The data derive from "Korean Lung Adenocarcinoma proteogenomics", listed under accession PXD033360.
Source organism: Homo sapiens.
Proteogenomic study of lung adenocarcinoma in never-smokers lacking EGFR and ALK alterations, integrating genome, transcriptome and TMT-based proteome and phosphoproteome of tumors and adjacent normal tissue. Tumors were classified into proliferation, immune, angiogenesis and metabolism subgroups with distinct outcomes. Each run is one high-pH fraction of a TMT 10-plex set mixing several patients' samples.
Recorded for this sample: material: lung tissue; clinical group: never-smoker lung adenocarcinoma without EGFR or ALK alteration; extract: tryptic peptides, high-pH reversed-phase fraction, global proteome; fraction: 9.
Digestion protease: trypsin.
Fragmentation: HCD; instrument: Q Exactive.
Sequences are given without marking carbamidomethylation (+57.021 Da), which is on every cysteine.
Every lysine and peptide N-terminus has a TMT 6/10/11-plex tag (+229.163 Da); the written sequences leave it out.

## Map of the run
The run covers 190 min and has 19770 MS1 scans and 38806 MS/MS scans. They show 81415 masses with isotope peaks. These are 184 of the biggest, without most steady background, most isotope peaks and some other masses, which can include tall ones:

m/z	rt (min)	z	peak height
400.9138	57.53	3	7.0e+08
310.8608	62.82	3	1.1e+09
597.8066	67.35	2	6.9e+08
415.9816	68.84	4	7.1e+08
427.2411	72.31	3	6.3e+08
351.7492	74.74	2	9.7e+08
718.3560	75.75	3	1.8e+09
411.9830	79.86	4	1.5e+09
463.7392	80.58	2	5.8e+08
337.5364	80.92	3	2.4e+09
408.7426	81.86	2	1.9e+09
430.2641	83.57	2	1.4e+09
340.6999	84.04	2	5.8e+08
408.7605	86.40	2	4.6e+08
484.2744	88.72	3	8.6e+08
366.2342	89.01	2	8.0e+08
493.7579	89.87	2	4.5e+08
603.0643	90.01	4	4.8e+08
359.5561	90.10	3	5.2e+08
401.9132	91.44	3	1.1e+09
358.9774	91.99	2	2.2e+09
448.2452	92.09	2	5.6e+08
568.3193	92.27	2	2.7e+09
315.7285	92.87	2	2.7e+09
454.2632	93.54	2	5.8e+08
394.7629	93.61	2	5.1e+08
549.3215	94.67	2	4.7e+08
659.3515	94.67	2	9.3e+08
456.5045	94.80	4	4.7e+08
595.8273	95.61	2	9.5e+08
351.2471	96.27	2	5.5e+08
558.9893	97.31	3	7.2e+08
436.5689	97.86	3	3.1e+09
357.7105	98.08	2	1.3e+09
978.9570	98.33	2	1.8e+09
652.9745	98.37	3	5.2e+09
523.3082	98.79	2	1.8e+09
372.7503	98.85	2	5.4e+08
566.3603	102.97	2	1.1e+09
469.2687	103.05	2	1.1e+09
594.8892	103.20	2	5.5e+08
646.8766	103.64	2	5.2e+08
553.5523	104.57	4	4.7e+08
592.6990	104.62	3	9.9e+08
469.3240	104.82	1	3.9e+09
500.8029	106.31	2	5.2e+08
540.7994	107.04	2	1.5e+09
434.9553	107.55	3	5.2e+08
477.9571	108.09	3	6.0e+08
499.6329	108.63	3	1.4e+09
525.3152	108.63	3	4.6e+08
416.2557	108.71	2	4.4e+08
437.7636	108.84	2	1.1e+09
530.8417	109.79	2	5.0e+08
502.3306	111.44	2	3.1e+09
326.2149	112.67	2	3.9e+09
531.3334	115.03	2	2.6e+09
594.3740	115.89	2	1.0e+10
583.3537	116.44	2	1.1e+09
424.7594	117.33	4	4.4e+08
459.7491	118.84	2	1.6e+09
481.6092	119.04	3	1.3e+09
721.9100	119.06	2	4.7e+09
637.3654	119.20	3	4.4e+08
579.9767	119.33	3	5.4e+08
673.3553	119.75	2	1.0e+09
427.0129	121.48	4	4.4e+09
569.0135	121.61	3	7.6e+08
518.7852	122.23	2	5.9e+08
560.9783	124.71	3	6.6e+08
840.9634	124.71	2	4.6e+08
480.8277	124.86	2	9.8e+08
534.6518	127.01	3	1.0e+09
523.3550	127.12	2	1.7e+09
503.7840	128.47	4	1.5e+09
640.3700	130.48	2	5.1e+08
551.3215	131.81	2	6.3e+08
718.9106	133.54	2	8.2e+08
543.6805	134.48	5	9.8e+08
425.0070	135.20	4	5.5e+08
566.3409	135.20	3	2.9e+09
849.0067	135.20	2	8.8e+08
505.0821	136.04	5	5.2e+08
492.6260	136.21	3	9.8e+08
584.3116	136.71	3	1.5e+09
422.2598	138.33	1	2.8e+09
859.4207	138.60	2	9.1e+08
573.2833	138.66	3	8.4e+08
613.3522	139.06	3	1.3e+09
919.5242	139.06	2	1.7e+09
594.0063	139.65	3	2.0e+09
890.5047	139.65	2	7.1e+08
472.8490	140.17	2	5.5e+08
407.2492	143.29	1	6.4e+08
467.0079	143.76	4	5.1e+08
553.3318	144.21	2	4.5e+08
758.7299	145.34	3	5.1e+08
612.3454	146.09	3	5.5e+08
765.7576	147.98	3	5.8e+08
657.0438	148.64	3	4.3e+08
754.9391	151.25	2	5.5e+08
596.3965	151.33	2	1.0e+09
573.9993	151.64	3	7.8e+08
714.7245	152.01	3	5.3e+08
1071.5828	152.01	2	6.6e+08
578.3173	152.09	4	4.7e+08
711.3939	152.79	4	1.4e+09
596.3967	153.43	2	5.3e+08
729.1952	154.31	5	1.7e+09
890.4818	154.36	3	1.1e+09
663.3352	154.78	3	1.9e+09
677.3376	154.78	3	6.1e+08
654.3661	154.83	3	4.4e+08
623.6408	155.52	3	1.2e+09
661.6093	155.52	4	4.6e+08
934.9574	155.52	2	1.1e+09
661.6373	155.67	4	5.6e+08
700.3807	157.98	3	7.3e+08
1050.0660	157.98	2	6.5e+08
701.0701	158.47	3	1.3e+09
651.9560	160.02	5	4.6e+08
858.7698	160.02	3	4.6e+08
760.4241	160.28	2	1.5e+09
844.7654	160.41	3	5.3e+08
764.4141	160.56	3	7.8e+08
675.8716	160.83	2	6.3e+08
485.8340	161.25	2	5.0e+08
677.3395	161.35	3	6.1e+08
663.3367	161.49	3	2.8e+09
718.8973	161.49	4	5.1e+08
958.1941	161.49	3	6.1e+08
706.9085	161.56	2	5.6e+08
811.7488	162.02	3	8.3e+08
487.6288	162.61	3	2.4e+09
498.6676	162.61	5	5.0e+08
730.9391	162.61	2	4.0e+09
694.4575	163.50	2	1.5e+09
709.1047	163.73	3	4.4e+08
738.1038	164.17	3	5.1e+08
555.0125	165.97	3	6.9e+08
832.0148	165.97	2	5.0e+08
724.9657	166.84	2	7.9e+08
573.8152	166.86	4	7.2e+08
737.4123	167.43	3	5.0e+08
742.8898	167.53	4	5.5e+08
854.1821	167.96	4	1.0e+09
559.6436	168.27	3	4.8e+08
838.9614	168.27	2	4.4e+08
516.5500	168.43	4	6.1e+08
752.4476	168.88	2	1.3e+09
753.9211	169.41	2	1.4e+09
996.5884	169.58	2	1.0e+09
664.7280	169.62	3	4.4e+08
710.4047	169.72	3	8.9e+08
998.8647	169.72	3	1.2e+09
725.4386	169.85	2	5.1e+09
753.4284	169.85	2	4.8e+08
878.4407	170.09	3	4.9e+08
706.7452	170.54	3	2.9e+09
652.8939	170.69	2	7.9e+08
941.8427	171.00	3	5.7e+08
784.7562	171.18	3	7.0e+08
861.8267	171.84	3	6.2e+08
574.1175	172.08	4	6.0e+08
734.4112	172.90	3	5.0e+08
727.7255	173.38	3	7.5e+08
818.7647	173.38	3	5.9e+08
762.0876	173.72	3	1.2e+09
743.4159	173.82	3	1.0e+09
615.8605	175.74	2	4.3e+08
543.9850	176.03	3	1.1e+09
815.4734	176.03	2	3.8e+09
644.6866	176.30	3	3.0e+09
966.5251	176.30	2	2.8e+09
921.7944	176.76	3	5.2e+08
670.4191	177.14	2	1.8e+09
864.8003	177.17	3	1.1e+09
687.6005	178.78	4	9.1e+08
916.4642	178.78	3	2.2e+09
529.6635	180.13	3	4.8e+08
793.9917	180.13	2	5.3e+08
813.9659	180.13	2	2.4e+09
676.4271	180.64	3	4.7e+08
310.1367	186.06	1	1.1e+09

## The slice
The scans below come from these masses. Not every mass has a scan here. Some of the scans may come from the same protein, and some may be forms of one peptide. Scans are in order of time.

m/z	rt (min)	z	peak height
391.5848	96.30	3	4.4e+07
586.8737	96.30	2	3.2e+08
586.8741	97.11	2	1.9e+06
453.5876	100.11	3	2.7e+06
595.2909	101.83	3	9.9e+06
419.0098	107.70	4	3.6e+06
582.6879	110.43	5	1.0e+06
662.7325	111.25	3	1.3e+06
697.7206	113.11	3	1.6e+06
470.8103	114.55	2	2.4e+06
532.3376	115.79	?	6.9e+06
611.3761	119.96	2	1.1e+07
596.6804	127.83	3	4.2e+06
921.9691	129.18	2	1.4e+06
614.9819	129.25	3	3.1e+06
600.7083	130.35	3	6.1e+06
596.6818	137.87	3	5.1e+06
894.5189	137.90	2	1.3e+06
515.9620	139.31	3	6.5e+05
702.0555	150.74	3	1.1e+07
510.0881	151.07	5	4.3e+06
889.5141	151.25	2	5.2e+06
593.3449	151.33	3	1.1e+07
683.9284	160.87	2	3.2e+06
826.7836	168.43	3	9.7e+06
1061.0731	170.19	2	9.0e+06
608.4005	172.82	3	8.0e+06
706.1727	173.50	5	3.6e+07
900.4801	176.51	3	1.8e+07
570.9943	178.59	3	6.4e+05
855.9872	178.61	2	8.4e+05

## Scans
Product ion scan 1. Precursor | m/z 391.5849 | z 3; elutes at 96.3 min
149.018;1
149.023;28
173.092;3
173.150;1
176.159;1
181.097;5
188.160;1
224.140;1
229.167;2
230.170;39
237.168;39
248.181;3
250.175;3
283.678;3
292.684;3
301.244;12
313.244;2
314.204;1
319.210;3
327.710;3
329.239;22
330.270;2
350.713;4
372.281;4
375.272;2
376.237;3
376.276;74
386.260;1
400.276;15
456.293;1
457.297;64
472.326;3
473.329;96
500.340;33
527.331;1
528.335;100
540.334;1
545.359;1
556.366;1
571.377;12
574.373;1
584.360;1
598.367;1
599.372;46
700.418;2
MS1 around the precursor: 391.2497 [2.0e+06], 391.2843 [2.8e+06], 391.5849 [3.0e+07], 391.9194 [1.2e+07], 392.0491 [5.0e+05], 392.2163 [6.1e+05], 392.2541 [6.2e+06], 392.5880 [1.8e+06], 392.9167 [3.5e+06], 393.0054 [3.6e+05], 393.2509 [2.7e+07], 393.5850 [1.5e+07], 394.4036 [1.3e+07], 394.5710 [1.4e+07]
Marked peaks:
int AT: 173.09
whole tag: 230.17
y2²⁺: 237.17
a1: 301.24
y4-H2O²⁺: 314.20
b1: 329.24
a2: 372.28
y1: 376.28
b2: 400.28
b3: 457.30
y2: 473.33
a4: 500.34
b4: 528.34
y3-H2O: 556.37
a5: 571.38
y3: 574.37
b5: 599.37
b6: 700.42
First choice: VAGAATPK, probability 99%
From: Histone H1.3 (H1-3, P16402)

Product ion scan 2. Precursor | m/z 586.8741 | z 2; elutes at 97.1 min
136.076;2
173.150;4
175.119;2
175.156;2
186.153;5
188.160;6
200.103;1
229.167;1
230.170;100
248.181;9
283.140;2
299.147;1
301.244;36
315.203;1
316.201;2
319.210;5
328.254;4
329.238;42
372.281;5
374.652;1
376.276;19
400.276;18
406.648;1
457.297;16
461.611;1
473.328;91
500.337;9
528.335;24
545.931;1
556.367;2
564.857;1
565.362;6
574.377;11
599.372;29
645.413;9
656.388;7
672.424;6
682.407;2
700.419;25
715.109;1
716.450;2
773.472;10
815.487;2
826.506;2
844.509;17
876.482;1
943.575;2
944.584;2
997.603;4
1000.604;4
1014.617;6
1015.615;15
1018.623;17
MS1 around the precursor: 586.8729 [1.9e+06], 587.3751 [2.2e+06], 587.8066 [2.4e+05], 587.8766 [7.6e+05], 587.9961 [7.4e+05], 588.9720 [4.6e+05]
The same neutral mass as scan 1, at another charge. The peaks in common include scan 1's b2, b3, b4, b5, b6, y1, y2 and y3.
Marked peaks:
int AGA: 200.10
whole tag: 230.17
a1: 301.24
b1: 329.24
a2: 372.28
y1: 376.28
b2: 400.28
b3: 457.30
y2: 473.33
a4: 500.34
b4: 528.34
y3-H2O: 556.37
y3: 574.38
b5: 599.37
y4: 645.41
a6: 672.42
b6-H2O: 682.41
b6: 700.42
y5: 716.45
y6: 773.47
y7-H2O: 826.51
y7: 844.51
First choice: VAGAATPK, probability 99%
From: Histone H1.3 (H1-3, P16402)

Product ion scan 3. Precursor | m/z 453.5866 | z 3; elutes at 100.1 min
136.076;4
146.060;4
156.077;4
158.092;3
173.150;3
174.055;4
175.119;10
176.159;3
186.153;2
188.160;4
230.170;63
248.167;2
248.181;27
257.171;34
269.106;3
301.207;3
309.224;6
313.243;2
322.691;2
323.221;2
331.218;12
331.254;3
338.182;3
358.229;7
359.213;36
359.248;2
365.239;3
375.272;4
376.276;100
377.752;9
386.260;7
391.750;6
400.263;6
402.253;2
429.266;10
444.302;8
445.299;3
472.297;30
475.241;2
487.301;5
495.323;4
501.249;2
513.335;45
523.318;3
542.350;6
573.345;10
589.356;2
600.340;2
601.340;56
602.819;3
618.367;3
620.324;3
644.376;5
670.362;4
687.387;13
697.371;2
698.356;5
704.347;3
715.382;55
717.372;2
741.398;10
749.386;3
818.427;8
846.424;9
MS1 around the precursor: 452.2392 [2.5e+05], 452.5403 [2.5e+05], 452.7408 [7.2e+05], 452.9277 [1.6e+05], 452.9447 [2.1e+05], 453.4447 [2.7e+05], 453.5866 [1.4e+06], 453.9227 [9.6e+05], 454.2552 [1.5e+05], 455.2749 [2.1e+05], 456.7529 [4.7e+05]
Marked peaks:
whole tag: 230.17
y2²⁺: 257.17
int MH: 269.11
y3²⁺: 322.69
a1: 331.22
b1: 359.21
y1-NH3: 359.25
y1: 376.28
a2: 444.30
b2: 472.30
y2-H2O: 495.32
y2: 513.34
a3: 573.35
b3: 601.34
y3: 644.38
a4: 687.39
b4-H2O: 697.37
b4-NH3: 698.36
b4: 715.38
y4-NH3: 741.40
a5: 818.43
b5: 846.42
First choice: ELENMHK, probability 99%
From: Microtubule-actin cross-linking factor 1, isoforms 1/2/3/4/5 (MACF1, Q9UPN3)

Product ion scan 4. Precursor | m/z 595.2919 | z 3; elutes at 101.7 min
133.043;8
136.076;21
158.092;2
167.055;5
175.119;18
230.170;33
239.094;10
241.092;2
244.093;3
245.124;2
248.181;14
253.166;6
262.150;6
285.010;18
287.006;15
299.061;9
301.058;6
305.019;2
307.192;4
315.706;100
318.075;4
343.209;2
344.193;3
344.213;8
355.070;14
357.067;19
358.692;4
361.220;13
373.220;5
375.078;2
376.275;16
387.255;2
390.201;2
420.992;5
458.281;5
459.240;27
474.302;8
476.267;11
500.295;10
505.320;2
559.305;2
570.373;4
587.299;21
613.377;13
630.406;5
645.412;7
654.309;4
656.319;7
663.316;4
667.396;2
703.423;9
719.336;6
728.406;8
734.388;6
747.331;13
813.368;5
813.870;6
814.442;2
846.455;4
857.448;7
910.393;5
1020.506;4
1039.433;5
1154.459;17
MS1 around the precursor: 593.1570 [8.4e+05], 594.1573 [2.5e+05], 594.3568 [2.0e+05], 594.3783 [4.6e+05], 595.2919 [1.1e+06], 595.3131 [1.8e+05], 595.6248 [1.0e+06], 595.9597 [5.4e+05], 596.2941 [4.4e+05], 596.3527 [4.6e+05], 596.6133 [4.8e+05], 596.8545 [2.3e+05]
Marked peaks:
Imm-C(cam): 133.04
Imm-Y: 136.08
y1-NH3: 158.09
y1: 175.12
whole tag: 230.17
int DQ: 244.09
y2-NH3: 245.12
y2: 262.15
y5-NH3²⁺: 307.19
y5²⁺: 315.71
y3-H2O: 343.21
y3-NH3: 344.19
b1: 344.21
y3: 361.22
y6²⁺: 373.22
b2: 459.24
y4-NH3: 500.30
a3: 559.31
b3: 587.30
y5-NH3: 613.38
y5: 630.41
y10-H2O²⁺: 654.31
y10²⁺: 663.32
a4: 719.34
y6-NH3: 728.41
b4: 747.33
y7-NH3: 857.45
b5: 910.39
y8-NH3: 1020.51
b6: 1039.43
b7: 1154.46
First choice: NDQCYEDIRVSR, probability 99%
From: Coronin-1B (CORO1B, Q9BR76)

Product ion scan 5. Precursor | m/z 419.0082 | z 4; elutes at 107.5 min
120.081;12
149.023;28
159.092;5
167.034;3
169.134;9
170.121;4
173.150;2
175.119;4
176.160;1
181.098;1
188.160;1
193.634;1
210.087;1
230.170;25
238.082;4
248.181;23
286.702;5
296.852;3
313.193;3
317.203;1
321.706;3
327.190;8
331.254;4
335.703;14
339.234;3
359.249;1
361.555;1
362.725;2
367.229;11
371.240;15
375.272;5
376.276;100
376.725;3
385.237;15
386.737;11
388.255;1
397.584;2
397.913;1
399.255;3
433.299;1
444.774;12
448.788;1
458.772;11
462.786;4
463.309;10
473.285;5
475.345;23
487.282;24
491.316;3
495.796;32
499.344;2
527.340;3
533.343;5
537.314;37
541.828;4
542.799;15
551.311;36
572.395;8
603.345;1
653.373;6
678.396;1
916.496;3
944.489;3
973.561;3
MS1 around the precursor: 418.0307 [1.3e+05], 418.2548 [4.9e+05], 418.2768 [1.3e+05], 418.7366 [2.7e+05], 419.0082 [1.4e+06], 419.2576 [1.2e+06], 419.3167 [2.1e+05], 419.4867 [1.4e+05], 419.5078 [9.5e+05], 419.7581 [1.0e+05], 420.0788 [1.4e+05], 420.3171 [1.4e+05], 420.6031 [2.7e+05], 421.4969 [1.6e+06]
Marked peaks:
Imm-F: 120.08
whole tag: 230.17
y3²⁺: 286.70
b3-NH3²⁺: 327.19
b3²⁺: 335.70
y1-NH3: 359.25
y1: 376.28
b4-NH3²⁺: 376.73
b4²⁺: 385.24
b5²⁺: 458.77
y2: 475.35
b6²⁺: 487.28
b2: 533.34
b7-NH3²⁺: 542.80
b7²⁺: 551.31
y3: 572.40
b3-NH3: 653.37
b6: 973.56
First choice: FRHVFGQPVK, probability 99%
From: Coronin-1B (CORO1B, Q9BR76)

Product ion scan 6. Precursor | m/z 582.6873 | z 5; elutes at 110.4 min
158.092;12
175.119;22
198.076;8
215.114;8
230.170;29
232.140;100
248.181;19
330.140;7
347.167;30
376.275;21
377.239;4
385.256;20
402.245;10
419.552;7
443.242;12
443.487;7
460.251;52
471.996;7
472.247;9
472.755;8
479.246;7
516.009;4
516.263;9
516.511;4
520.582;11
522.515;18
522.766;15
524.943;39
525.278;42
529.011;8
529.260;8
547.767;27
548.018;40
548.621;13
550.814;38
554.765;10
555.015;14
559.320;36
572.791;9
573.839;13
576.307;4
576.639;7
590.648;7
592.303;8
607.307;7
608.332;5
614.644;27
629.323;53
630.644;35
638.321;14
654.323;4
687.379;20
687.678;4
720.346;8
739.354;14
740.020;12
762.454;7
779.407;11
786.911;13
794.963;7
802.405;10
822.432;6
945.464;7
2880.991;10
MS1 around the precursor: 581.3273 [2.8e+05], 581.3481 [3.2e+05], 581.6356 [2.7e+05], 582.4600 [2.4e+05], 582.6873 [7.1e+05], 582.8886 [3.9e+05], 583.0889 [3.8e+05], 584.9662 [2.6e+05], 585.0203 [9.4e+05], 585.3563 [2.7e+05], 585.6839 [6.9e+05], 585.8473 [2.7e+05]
Marked peaks:
y1-NH3: 158.09
y1: 175.12
y2-NH3: 215.11
whole tag: 230.17
y2: 232.14
y3-NH3: 330.14
y3: 347.17
b1: 377.24
y4: 460.25
b9³⁺: 524.94
b9³⁺ M+1: 525.28
b10³⁺: 548.62
y5: 559.32
b11³⁺: 592.30
b3: 629.32
b12³⁺: 630.64
b13³⁺: 654.32
y7: 687.38
b9²⁺: 786.91
y8: 802.41
b10²⁺: 822.43
b12²⁺: 945.46
First choice: FHDKRDAEDAMDAM(ox)DGAVLDGR, probability 85%
From: Serine/arginine-rich splicing factor 2 (SRSF2, Q01130)

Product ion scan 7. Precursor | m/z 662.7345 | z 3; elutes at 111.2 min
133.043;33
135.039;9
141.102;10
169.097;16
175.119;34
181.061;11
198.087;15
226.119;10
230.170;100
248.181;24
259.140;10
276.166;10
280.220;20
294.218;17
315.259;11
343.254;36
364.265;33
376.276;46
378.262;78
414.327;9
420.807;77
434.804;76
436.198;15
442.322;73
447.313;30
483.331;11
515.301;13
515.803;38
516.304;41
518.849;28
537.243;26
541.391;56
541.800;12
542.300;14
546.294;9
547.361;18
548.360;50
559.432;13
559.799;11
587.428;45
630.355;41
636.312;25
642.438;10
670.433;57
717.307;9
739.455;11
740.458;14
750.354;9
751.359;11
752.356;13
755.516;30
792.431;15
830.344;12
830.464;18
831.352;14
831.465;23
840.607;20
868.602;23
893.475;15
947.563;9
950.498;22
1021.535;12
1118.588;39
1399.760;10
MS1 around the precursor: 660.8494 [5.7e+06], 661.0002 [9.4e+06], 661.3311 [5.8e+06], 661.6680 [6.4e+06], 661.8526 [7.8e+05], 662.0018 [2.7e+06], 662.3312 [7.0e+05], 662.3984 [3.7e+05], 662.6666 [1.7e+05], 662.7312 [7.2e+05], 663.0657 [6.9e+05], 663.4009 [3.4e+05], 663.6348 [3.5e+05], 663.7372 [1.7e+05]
Marked peaks:
int PAG: 226.12
whole tag: 230.17
b1²⁺: 294.22
y1: 376.28
b3²⁺: 378.26
b4²⁺: 434.80
y2: 447.31
b5²⁺: 483.33
b6²⁺: 518.85
b7²⁺: 547.36
y3: 548.36
a1: 559.43
y9²⁺: 559.80
b1: 587.43
b3: 755.52
y5: 792.43
a4: 840.61
b4: 868.60
y6: 893.48
y7: 950.50
y8: 1021.54
y9: 1118.59
y12: 1399.76
First choice: KPALPAGTEDTAK, probability 99%
From: Gelsolin (GSN, P06396)

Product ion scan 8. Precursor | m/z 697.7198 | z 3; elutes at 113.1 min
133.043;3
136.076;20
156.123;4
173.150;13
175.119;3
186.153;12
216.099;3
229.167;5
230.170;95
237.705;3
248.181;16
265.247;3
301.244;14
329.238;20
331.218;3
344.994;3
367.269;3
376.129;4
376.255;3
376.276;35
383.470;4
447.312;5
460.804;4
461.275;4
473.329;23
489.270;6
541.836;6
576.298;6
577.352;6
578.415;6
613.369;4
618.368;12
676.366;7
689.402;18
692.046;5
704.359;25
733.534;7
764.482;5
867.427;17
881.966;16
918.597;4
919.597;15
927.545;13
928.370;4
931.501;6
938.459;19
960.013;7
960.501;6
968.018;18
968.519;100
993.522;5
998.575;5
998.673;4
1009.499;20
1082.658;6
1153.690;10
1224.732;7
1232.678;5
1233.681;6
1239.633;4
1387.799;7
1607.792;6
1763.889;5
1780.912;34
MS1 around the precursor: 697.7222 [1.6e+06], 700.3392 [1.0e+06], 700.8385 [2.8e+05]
Marked peaks:
Imm-C(cam): 133.04
Imm-Y: 136.08
whole tag: 230.17
a1: 301.24
b1: 329.24
y2²⁺: 367.27
int CSQ: 376.13
y1: 376.28
a2: 461.28
b2: 489.27
y5²⁺: 541.84
b3: 576.30
y6²⁺: 577.35
a4: 676.37
p-NH3³⁺: 692.05
b4: 704.36
y2: 733.53
b5: 867.43
y11²⁺: 881.97
y4: 919.60
b6: 938.46
b7: 1009.50
y5: 1082.66
y6: 1153.69
y7: 1224.73
y8: 1387.80
First choice: VCSQYAAYGEKK, probability 99%
From: Vitamin D-binding protein (GC, P02774)

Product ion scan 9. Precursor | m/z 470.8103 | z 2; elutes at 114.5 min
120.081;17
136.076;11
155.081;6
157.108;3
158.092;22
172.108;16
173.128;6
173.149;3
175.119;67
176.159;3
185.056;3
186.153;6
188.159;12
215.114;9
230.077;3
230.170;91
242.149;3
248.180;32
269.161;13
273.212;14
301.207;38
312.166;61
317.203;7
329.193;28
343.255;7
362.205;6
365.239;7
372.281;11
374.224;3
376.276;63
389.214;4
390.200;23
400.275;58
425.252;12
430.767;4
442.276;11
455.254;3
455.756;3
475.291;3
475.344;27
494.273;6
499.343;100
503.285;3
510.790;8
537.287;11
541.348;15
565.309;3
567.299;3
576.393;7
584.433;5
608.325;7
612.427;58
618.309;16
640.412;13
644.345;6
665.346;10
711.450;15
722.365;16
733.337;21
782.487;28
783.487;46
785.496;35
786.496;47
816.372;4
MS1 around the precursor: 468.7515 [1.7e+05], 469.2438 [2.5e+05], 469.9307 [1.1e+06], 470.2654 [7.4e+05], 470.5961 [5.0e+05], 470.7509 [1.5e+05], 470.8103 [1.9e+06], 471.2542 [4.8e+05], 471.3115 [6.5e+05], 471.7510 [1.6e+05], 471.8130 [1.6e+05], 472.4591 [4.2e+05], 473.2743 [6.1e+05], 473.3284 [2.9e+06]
Marked peaks:
int PG: 155.08
y1-H2O: 157.11
y1-NH3: 158.09
y1: 175.12
y2-NH3: 215.11
whole tag: 230.17
a1: 273.21
b1: 301.21
y3-NH3: 312.17
y3: 329.19
a2: 372.28
b2: 400.28
y4-NH3: 425.25
y4: 442.28
b3: 499.34
y5: 541.35
a4: 584.43
b4: 612.43
y6: 640.41
First choice: AVVLPGR, probability 95%
From: Protein ELYS (AHCTF1, Q8WYP5) (or a close relative)

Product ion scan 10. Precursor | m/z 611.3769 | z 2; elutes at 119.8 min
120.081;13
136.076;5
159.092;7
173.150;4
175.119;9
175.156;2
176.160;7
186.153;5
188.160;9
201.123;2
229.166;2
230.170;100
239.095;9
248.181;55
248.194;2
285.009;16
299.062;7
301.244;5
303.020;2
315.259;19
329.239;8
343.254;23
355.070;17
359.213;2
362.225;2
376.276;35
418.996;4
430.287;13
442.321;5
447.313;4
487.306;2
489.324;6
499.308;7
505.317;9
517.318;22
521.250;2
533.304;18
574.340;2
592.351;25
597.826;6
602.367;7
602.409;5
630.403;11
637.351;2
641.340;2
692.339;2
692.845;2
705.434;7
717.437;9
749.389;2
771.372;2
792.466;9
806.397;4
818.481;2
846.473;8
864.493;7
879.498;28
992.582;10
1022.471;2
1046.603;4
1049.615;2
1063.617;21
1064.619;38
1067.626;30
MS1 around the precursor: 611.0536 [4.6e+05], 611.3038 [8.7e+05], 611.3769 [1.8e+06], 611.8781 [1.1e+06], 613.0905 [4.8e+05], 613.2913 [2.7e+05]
Marked peaks:
whole tag: 230.17
a1: 315.26
b1: 343.25
y1: 376.28
b2: 430.29
y2-H2O: 487.31
a3: 489.32
b3-H2O: 499.31
y2: 505.32
b3: 517.32
y3-H2O: 574.34
y3: 592.35
p-H2O²⁺: 602.37
a4: 602.41
b4: 630.40
y4: 705.43
b5: 717.44
y5: 792.47
a6: 818.48
b6: 846.47
y6: 879.50
First choice: ISSLSEK, probability 60%; alternatively LSSISEK, probability 35%
From: Serine-protein kinase ATM (ATM, Q13315) (or a close relative)

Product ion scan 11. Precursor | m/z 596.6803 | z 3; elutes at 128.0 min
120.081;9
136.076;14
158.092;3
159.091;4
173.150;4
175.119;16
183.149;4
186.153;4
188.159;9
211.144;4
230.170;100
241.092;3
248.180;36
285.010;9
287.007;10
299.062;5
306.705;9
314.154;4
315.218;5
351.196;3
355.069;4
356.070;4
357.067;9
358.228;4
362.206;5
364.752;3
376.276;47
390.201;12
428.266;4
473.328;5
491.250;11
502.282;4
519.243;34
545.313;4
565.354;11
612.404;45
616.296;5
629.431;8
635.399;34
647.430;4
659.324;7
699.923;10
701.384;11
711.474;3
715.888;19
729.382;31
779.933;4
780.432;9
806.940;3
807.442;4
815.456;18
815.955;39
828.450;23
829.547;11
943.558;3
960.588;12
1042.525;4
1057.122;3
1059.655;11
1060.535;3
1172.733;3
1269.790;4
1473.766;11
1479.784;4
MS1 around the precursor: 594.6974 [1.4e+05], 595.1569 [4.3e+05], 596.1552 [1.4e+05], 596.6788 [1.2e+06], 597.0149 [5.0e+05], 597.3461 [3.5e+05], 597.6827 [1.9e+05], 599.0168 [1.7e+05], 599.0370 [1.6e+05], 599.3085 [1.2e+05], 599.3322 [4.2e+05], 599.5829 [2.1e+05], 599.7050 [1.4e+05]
Marked peaks:
int PI-CO: 183.15
int PI: 211.14
whole tag: 230.17
y3-NH3²⁺: 306.71
y3²⁺: 315.22
a1: 362.21
y4²⁺: 364.75
y1: 376.28
b1: 390.20
a2: 491.25
b2: 519.24
y3-NH3: 612.40
b3: 616.30
y3: 629.43
y9²⁺: 635.40
y10²⁺: 699.92
a4: 701.38
y4-NH3: 711.47
b4: 729.38
b5: 828.45
y5: 829.55
y6-NH3: 943.56
y6: 960.59
b7-H2O: 1042.53
y7: 1059.66
b7: 1060.54
y8: 1172.73
y9: 1269.79
First choice: CEPIVMTVPRK, probability 99%
From: Coronin-1B (CORO1B, Q9BR76)

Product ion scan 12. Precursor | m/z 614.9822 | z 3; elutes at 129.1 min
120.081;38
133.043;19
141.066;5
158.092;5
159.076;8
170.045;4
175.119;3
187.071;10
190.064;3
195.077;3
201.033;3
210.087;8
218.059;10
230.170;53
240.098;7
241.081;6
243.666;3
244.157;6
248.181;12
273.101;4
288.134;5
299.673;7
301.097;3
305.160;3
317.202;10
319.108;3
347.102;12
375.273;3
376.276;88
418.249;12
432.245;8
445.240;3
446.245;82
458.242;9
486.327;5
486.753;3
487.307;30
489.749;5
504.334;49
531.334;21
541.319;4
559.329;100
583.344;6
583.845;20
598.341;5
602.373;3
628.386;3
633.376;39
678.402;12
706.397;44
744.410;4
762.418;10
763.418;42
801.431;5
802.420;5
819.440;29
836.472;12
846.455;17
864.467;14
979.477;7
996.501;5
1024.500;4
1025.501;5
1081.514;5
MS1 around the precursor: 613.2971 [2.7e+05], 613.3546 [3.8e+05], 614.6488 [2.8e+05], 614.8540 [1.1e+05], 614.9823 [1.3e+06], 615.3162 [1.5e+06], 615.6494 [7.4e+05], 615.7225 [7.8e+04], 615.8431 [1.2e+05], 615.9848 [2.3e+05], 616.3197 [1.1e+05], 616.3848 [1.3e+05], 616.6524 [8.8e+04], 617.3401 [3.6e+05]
Marked peaks:
Imm-F: 120.08
Imm-C(cam): 133.04
int GT-H2O: 141.07
int GT: 159.08
int GE: 187.07
int CG-CO: 190.06
int CG: 218.06
whole tag: 230.17
y2-NH3²⁺: 244.16
int GTC-H2O: 301.10
b1: 317.20
int GTC: 319.11
int CGE: 347.10
y1: 376.28
a2: 418.25
b2: 446.25
y2-H2O: 486.33
y2-NH3: 487.31
y2: 504.33
a3: 531.33
b3-H2O: 541.32
b3: 559.33
y3: 633.38
a4: 678.40
b4: 706.40
y4-H2O: 744.41
y4: 762.42
b5: 763.42
y5-H2O: 801.43
y5-NH3: 802.42
y5: 819.44
a6: 836.47
b6-H2O: 846.46
b6: 864.47
y6: 979.48
a7: 996.50
b7: 1024.50
b7 M+1: 1025.50
b8: 1081.51
First choice: SEIFGTCGEEQK, probability 99%
From: Microtubule-actin cross-linking factor 1, isoforms 1/2/3/4/5 (MACF1, Q9UPN3)

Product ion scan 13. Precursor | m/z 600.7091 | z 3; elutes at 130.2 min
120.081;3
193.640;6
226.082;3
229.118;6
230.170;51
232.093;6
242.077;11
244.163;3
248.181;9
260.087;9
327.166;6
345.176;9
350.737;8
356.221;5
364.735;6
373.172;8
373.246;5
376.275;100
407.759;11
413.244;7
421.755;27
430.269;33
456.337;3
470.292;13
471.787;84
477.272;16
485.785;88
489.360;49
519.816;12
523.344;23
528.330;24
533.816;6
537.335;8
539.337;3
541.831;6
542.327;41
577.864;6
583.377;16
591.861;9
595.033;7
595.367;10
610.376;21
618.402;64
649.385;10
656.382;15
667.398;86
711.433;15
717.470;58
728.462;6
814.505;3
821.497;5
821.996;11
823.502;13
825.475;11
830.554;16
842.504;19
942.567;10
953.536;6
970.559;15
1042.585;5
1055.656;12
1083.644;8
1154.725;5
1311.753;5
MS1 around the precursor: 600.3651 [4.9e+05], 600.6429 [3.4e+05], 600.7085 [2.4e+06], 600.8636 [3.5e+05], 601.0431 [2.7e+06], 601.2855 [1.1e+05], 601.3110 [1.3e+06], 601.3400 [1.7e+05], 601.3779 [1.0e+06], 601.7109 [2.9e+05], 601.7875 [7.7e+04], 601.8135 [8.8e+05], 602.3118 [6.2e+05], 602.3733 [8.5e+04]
Marked peaks:
b1²⁺: 193.64
int VE: 229.12
whole tag: 230.17
b2²⁺: 244.16
b4-NH3²⁺: 356.22
b4²⁺: 364.74
y1: 376.28
b5-NH3²⁺: 413.24
b5²⁺: 421.76
b2-NH3: 470.29
b6-NH3²⁺: 477.27
b6²⁺: 485.79
y2: 489.36
b7-NH3²⁺: 533.82
b7²⁺: 542.33
b3-NH3: 583.38
b8²⁺: 591.86
p-NH3³⁺: 595.03
p-NH3³⁺ M+1: 595.37
y3: 618.40
b9²⁺: 656.38
b4-NH3: 711.43
y4: 717.47
b4: 728.46
a5: 814.51
b5-NH3: 825.48
y5: 830.55
b5: 842.50
a6: 942.57
b6-NH3: 953.54
b6: 970.56
a7: 1055.66
b7: 1083.64
b9: 1311.75
First choice: RTLQNQLVELK, probability 99%
From: Microtubule-actin cross-linking factor 1, isoforms 1/2/3/4/5 (MACF1, Q9UPN3)

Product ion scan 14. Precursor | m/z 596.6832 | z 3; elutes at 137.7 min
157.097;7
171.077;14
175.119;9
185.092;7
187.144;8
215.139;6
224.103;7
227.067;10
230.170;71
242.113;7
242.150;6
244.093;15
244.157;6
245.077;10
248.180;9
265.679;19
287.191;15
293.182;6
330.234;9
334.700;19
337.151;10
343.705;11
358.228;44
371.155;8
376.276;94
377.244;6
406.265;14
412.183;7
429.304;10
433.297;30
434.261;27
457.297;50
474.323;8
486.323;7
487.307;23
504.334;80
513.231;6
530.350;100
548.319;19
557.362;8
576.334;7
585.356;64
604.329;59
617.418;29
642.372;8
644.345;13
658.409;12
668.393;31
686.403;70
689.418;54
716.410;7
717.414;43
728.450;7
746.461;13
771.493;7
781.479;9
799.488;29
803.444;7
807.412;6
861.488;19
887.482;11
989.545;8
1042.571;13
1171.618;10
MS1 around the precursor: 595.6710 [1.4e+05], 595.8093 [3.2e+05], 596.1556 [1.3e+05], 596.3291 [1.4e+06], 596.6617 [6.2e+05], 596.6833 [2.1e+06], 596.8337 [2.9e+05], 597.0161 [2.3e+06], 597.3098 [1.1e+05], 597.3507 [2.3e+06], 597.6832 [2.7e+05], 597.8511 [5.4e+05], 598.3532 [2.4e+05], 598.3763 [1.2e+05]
Marked peaks:
int TL-CO: 187.14
int TL: 215.14
int DE-H2O: 227.07
whole tag: 230.17
int LQ: 242.15
int QD: 244.09
y2-NH3²⁺: 244.16
int DE: 245.08
a1: 330.23
b1: 358.23
y1: 376.28
a2: 429.30
b2: 457.30
y2-H2O: 486.32
y2-NH3: 487.31
y2: 504.33
a3: 557.36
b3: 585.36
y3: 617.42
a4: 658.41
b4-H2O: 668.39
b4: 686.40
y4-H2O: 728.45
y4: 746.46
a5: 771.49
b5-H2O: 781.48
b5: 799.49
y5: 861.49
y6: 989.55
b7: 1042.57
b8: 1171.62
First choice: QVQTLQDELQK, probability 99%
From: Microtubule-actin cross-linking factor 1, isoforms 1/2/3/4/5 (MACF1, Q9UPN3)

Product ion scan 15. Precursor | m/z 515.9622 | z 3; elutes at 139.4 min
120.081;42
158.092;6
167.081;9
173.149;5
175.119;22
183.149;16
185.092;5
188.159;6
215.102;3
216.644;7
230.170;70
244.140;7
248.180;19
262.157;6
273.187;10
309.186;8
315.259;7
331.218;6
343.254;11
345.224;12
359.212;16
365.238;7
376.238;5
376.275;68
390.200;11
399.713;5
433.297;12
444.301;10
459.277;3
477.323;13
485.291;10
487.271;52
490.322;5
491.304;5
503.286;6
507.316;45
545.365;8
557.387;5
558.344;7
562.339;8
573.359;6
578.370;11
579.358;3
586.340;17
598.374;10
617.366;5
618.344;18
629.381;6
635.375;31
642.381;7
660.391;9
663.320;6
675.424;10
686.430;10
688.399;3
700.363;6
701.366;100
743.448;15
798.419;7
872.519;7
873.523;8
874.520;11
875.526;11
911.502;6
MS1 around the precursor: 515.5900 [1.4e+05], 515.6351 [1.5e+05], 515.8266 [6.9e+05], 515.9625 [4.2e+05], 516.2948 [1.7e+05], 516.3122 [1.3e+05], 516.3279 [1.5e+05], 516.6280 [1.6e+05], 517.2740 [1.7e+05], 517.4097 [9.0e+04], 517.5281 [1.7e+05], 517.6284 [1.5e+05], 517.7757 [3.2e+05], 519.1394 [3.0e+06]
Marked peaks:
int VD: 215.10
whole tag: 230.17
a1: 331.22
b1: 359.21
y1: 376.28
a2: 459.28
b2: 487.27
y2: 507.32
a3: 558.34
b3: 586.34
y3-H2O: 617.37
y3-NH3: 618.34
y3: 635.38
b4: 701.37
b5: 798.42
b6: 911.50
First choice: EQVDPLQMK, probability 99%
From: Microtubule-actin cross-linking factor 1, isoforms 1/2/3/4/5 (MACF1, Q9UPN3)

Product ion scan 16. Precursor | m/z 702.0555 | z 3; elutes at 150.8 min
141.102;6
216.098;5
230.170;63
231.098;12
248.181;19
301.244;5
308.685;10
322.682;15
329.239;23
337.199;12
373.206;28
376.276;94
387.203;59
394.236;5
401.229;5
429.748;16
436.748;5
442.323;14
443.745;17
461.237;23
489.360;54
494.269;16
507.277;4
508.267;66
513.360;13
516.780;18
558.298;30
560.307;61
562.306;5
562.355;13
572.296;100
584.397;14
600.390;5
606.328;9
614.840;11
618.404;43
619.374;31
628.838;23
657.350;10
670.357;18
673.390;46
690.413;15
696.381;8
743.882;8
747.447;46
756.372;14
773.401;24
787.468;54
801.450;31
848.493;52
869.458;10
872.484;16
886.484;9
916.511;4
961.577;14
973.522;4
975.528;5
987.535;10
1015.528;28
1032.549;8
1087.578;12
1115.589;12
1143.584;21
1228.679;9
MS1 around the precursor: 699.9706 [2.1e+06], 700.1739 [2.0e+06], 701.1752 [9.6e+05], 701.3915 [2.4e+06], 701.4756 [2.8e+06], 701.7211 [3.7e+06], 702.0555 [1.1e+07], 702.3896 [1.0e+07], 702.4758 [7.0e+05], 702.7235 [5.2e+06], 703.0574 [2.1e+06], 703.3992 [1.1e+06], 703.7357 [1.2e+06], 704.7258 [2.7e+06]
Marked peaks:
whole tag: 230.17
int TE: 231.10
b3²⁺: 322.68
y1: 376.28
b4²⁺: 387.20
b5²⁺: 443.75
y2: 489.36
b6²⁺: 508.27
b7²⁺: 572.30
y3-H2O: 600.39
y3: 618.40
b8²⁺: 628.84
b9-H2O²⁺: 670.36
p-NH3³⁺: 696.38
b10²⁺: 743.88
y4: 747.45
b4-NH3: 756.37
b4: 773.40
y5: 848.49
b5-NH3: 869.46
b5: 886.48
y6: 961.58
a6: 987.54
b6: 1015.53
a7: 1115.59
b7: 1143.58
First choice: REEEIEQLTEELK, probability 99%
From: Structural maintenance of chromosomes protein 5 (SMC5, Q8IY18)

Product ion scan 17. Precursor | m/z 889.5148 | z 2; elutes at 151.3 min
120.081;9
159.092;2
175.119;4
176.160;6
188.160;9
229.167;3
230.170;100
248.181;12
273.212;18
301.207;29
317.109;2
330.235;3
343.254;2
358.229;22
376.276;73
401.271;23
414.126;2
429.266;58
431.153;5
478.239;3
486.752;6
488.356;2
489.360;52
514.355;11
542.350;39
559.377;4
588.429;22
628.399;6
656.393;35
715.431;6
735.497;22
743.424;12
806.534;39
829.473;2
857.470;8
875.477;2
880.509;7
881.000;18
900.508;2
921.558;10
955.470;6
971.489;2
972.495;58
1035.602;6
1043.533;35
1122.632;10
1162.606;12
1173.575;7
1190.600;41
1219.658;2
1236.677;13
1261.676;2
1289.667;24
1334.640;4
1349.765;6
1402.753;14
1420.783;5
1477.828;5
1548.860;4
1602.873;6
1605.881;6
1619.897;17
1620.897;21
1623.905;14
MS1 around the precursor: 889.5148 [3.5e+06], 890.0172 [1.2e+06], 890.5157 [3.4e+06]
Marked peaks:
Imm-F: 120.08
whole tag: 230.17
a1: 273.21
b1: 301.21
int SND: 317.11
a2: 330.24
b2: 358.23
y1: 376.28
a3: 401.27
b3: 429.27
int NSND: 431.15
y2: 489.36
a4: 514.36
b4: 542.35
y3: 588.43
a5: 628.40
b5: 656.39
a6: 715.43
y4: 735.50
b6: 743.42
y5: 806.53
a7: 829.47
b7: 857.47
p-H2O²⁺: 880.51
p-NH3²⁺: 881.00
y6: 921.56
b8-NH3: 955.47
b8: 972.50
y7: 1035.60
b9: 1043.53
y8: 1122.63
a10: 1162.61
b10-NH3: 1173.58
b10: 1190.60
y9-NH3: 1219.66
y9: 1236.68
a11: 1261.68
b11: 1289.67
y10: 1349.77
b12: 1402.75
y12: 1477.83
First choice: AGALNSNDAFVLK, probability 99%
From: Gelsolin (GSN, P06396)

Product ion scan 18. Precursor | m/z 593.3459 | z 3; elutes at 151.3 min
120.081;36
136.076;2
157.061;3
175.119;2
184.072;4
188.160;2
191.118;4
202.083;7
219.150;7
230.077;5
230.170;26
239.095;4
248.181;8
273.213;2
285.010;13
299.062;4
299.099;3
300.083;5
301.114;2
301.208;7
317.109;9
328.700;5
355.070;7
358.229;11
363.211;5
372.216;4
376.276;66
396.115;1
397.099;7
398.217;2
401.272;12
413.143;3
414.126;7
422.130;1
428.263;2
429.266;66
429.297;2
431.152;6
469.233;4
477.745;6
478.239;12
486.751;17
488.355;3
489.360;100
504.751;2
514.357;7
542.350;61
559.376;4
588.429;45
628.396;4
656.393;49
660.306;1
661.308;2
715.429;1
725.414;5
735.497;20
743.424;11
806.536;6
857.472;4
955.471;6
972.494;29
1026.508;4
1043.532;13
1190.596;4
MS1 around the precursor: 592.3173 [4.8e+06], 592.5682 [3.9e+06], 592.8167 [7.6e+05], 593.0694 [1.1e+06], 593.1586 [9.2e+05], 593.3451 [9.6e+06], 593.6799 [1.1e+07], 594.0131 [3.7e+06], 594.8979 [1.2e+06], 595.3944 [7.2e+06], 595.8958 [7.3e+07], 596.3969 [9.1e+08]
Same neutral mass as scan 17, at another charge and at about the same time. The peaks in common include scan 17's b8, b9, b10, y1, y2, y3, y4 and y5.
Marked peaks:
Imm-F: 120.08
int NS-H2O: 184.07
int NS: 202.08
int ND: 230.08
whole tag: 230.17
a1: 273.21
int SND-H2O: 299.10
int NDA: 301.11
b1: 301.21
int SND: 317.11
b2: 358.23
y1: 376.28
a3: 401.27
b3: 429.27
int NSND: 431.15
y2: 489.36
a4: 514.36
b4: 542.35
y3: 588.43
a5: 628.40
b5: 656.39
a6: 715.43
b6-H2O: 725.41
y4: 735.50
b6: 743.42
y5: 806.54
b7: 857.47
b8-NH3: 955.47
b8: 972.49
b9-NH3: 1026.51
b9: 1043.53
b10: 1190.60
First choice: AGALNSNDAFVLK, probability 99%
From: Gelsolin (GSN, P06396)

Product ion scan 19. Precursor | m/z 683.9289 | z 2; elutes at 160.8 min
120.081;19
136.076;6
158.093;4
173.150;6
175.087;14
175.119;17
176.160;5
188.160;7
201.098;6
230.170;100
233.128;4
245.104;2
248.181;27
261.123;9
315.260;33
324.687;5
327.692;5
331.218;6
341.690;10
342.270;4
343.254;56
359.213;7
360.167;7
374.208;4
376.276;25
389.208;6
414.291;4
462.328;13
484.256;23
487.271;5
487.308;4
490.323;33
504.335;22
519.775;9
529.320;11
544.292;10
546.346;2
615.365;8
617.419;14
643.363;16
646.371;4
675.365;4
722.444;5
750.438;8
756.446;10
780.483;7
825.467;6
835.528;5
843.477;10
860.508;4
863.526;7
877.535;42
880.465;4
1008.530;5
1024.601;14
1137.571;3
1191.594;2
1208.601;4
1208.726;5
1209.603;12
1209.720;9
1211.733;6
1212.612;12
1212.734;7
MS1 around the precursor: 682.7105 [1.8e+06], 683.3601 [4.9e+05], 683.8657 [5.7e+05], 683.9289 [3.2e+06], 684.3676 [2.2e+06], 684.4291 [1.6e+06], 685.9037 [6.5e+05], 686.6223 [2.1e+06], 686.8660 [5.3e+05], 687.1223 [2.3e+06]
Marked peaks:
Imm-F: 120.08
Imm-Y: 136.08
whole tag: 230.17
int PY-CO: 233.13
int PY: 261.12
a1: 315.26
b1: 343.25
int PYI: 374.21
y1: 376.28
a2: 462.33
y2-NH3: 487.31
b2: 490.32
y2: 504.34
y3: 617.42
a4: 722.44
b4: 750.44
y4: 780.48
a5: 835.53
y5-NH3: 860.51
b5: 863.53
y5: 877.54
y6: 1024.60
First choice: LFPYIQK, probability 99%
From: HEAT repeat-containing protein 1 (HEATR1, Q9H583)

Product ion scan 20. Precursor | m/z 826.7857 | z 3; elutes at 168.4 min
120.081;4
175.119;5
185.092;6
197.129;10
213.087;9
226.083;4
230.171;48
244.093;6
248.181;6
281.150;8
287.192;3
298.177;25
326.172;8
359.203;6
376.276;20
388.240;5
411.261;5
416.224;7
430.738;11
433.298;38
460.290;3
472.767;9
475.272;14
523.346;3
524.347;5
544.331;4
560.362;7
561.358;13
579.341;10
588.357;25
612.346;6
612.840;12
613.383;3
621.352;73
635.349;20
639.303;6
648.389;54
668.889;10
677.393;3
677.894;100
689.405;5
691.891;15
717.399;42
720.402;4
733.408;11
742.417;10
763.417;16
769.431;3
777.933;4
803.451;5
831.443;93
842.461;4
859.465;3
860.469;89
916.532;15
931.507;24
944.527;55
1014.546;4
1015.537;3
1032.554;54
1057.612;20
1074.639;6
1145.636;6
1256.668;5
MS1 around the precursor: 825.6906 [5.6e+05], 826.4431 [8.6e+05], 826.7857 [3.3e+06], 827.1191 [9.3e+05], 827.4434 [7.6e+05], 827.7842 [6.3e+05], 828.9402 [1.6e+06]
Marked peaks:
int PD-CO: 185.09
int PD: 213.09
int EN-H2O: 226.08
whole tag: 230.17
int EN: 244.09
b1: 287.19
y1: 376.28
b2: 388.24
y6²⁺: 430.74
y2: 433.30
b3: 475.27
y3-NH3: 544.33
a4: 560.36
y3: 561.36
b4: 588.36
y4: 648.39
a5: 689.41
b5: 717.40
y5: 763.42
a6: 803.45
b6: 831.44
y6-H2O: 842.46
y6: 860.47
a7: 916.53
y7: 931.51
b7: 944.53
y8-H2O: 1014.55
y8-NH3: 1015.54
y8: 1032.55
b8: 1057.61
y9: 1145.64
y10-H2O: 1256.67
First choice: GTSLENLIM(ox)EITAPDSQGK, probability 90%
From: Microtubule-actin cross-linking factor 1, isoforms 1/2/3/4/5 (MACF1, Q9UPN3)

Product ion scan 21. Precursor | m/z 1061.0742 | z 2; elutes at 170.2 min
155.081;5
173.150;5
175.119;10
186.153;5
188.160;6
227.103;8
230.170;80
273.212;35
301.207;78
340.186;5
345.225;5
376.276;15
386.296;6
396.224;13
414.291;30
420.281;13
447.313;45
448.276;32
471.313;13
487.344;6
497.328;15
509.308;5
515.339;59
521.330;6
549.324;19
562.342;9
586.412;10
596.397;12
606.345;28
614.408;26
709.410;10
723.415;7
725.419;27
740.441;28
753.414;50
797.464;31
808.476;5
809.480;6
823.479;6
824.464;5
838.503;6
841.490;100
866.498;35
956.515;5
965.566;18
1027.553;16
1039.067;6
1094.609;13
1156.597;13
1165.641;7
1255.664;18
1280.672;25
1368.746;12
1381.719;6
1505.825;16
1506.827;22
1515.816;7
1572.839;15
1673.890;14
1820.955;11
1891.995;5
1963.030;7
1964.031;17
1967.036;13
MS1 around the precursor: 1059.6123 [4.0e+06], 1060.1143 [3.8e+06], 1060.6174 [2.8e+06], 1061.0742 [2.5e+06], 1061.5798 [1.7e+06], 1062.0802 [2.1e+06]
Marked peaks:
int PG: 155.08
y1: 175.12
whole tag: 230.17
a1: 273.21
b1: 301.21
y3: 345.23
int PGIQ: 396.22
a2: 420.28
b2: 448.28
int PGIQI: 509.31
a3: 521.33
b3: 549.32
b4: 606.35
y7-NH3: 723.42
a5: 725.42
y7: 740.44
b5: 753.41
y8-H2O: 823.48
y8-NH3: 824.46
a6: 838.50
y8: 841.49
b6: 866.50
y9: 956.52
b7: 965.57
y10: 1027.55
b8: 1094.61
y11: 1156.60
b9: 1165.64
y12: 1255.66
b10: 1280.67
y13: 1368.75
b11: 1381.72
y14: 1515.82
y15: 1572.84
y16: 1673.89
y17: 1820.96
First choice: AFTGFIVEADTPGIQIGR, probability 90%
From: Medium-chain specific acyl-CoA dehydrogenase, mitochondrial (ACADM, P11310)
Probably co-isolated: ALTVPELTQQVFDAK, charge 2, m/z 1059.61; its peaks: y1 376.28, b2 414.29, y2 447.31, b3 515.34, y3 562.34, b4 614.41, y4 709.41, y5 808.48

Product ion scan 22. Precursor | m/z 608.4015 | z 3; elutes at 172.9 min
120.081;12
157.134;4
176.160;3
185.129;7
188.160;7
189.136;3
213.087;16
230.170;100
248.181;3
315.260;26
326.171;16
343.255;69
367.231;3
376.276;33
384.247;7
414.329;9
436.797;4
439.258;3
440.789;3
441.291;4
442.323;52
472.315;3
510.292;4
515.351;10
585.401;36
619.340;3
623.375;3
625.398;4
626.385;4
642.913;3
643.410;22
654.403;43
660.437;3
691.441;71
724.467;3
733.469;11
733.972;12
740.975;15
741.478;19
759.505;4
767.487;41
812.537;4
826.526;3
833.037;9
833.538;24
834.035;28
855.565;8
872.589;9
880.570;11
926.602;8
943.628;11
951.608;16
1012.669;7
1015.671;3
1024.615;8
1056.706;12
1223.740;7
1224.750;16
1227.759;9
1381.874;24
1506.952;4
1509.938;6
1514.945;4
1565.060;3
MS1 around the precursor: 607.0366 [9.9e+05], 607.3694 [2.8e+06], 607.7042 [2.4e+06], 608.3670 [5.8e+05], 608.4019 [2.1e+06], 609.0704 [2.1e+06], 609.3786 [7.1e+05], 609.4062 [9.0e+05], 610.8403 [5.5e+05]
Marked peaks:
int LA-CO: 157.13
int LA: 185.13
int PD: 213.09
whole tag: 230.17
a1: 315.26
int PDL: 326.17
b1: 343.26
y1: 376.28
a2: 414.33
y5²⁺: 436.80
int PDLL: 439.26
b2: 442.32
y6²⁺: 472.32
int PDLLA: 510.29
y2-NH3: 515.35
y8²⁺: 585.40
int PDLLAI: 623.38
y9²⁺: 642.91
y3-NH3: 643.41
b4: 654.40
y3: 660.44
y10²⁺: 691.44
b11²⁺: 724.47
y11²⁺: 740.98
y11²⁺ M+1: 741.48
y4: 759.51
b5: 767.49
y5-NH3: 855.57
y5: 872.59
b6: 880.57
y6-NH3: 926.60
y6: 943.63
b7: 951.61
y7: 1056.71
y10: 1381.87
First choice: LVPDLLAIVQRK, probability 99%
From: HEAT repeat-containing protein 1 (HEATR1, Q9H583)

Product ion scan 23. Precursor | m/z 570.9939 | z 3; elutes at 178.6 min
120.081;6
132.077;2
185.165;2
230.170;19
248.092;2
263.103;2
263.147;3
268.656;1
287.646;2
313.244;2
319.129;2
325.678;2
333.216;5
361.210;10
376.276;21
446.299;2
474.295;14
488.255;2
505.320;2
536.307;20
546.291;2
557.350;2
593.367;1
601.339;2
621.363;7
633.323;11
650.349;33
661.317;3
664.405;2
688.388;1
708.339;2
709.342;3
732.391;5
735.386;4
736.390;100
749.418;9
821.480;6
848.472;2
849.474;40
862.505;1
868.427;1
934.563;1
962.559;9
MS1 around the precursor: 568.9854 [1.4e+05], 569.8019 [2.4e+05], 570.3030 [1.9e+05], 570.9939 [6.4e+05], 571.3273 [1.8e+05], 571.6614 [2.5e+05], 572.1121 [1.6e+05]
Marked peaks:
Imm-F: 120.08
whole tag: 230.17
int FD: 263.10
y2²⁺: 268.66
y3²⁺: 325.68
a1: 333.22
b1: 361.21
y1: 376.28
a2: 446.30
b2: 474.30
y2: 536.31
a3: 593.37
b3: 621.36
y3-NH3: 633.32
y3: 650.35
y4-NH3: 732.39
b4: 736.39
y4: 749.42
a5: 821.48
b5: 849.47
y5: 862.51
a6: 934.56
b6: 962.56
First choice: MLFDLLVNCK, probability 99%
From: HEAT repeat-containing protein 1 (HEATR1, Q9H583)

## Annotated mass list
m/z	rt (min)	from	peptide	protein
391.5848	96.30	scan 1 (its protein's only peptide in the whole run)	VAGAATPK	H1-3 (rests on one peptide)
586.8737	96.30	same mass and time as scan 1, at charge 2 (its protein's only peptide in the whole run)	VAGAATPK	H1-3 (rests on one peptide)
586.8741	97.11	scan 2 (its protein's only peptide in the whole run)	VAGAATPK	H1-3 (rests on one peptide)
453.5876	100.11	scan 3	ELENMHK	MACF1
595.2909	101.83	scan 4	NDQCYEDIRVSR	CORO1B
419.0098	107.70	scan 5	FRHVFGQPVK	CORO1B
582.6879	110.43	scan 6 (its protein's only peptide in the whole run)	FHDKRDAEDAMDAM(ox)DGAVLDGR	SRSF2 (rests on one peptide)
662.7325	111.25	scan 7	KPALPAGTEDTAK	GSN
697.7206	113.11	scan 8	VCSQYAAYGEKK	GC
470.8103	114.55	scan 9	AVVLPGR	AHCTF1 (or a close relative)
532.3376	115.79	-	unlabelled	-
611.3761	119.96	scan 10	ISSLSEK (I or L uncertain)	ATM (or a close relative)
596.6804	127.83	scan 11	CEPIVMTVPRK	CORO1B
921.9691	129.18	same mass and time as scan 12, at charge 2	SEIFGTCGEEQK	MACF1
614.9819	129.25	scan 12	SEIFGTCGEEQK	MACF1
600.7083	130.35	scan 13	RTLQNQLVELK	MACF1
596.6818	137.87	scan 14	QVQTLQDELQK	MACF1
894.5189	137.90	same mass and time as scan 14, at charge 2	QVQTLQDELQK	MACF1
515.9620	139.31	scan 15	EQVDPLQMK	MACF1
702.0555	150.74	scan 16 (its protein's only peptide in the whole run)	REEEIEQLTEELK	SMC5 (rests on one peptide)
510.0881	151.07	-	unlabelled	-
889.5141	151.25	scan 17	AGALNSNDAFVLK	GSN
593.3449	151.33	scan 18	AGALNSNDAFVLK	GSN
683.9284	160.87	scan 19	LFPYIQK	HEATR1
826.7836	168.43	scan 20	GTSLENLIM(ox)EITAPDSQGK	MACF1
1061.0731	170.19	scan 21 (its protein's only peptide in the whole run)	AFTGFIVEADTPGIQIGR	ACADM (rests on one peptide)
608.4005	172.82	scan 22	LVPDLLAIVQRK	HEATR1
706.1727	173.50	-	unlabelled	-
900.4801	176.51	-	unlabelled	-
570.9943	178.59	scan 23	MLFDLLVNCK	HEATR1
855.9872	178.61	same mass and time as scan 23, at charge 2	MLFDLLVNCK	HEATR1

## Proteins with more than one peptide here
- Scans 3, 12, 13, 14, 15 and 20: 6 peptides of Microtubule-actin cross-linking factor 1, isoforms 1/2/3/4/5 (MACF1, Q9UPN3). These scans cover residues 3876-3886, 3904-3910, 4390-4408, 4876-4886, 5282-5290 and 5736-5747 of its 7388 residues.
- Scans 4, 5 and 11: 3 peptides of Coronin-1B (CORO1B, Q9BR76). These scans cover residues 12-33 and 345-355 of its 489 residues.
- Scans 7, 17 and 18: 2 peptides of Gelsolin (GSN, P06396). These scans cover residues 277-289 and 585-597 of its 782 residues.
- Scans 19, 22 and 23: 3 peptides of HEAT repeat-containing protein 1 (HEATR1, Q9H583). These scans cover residues 242-248, 1130-1139 and 1644-1655 of its 2144 residues.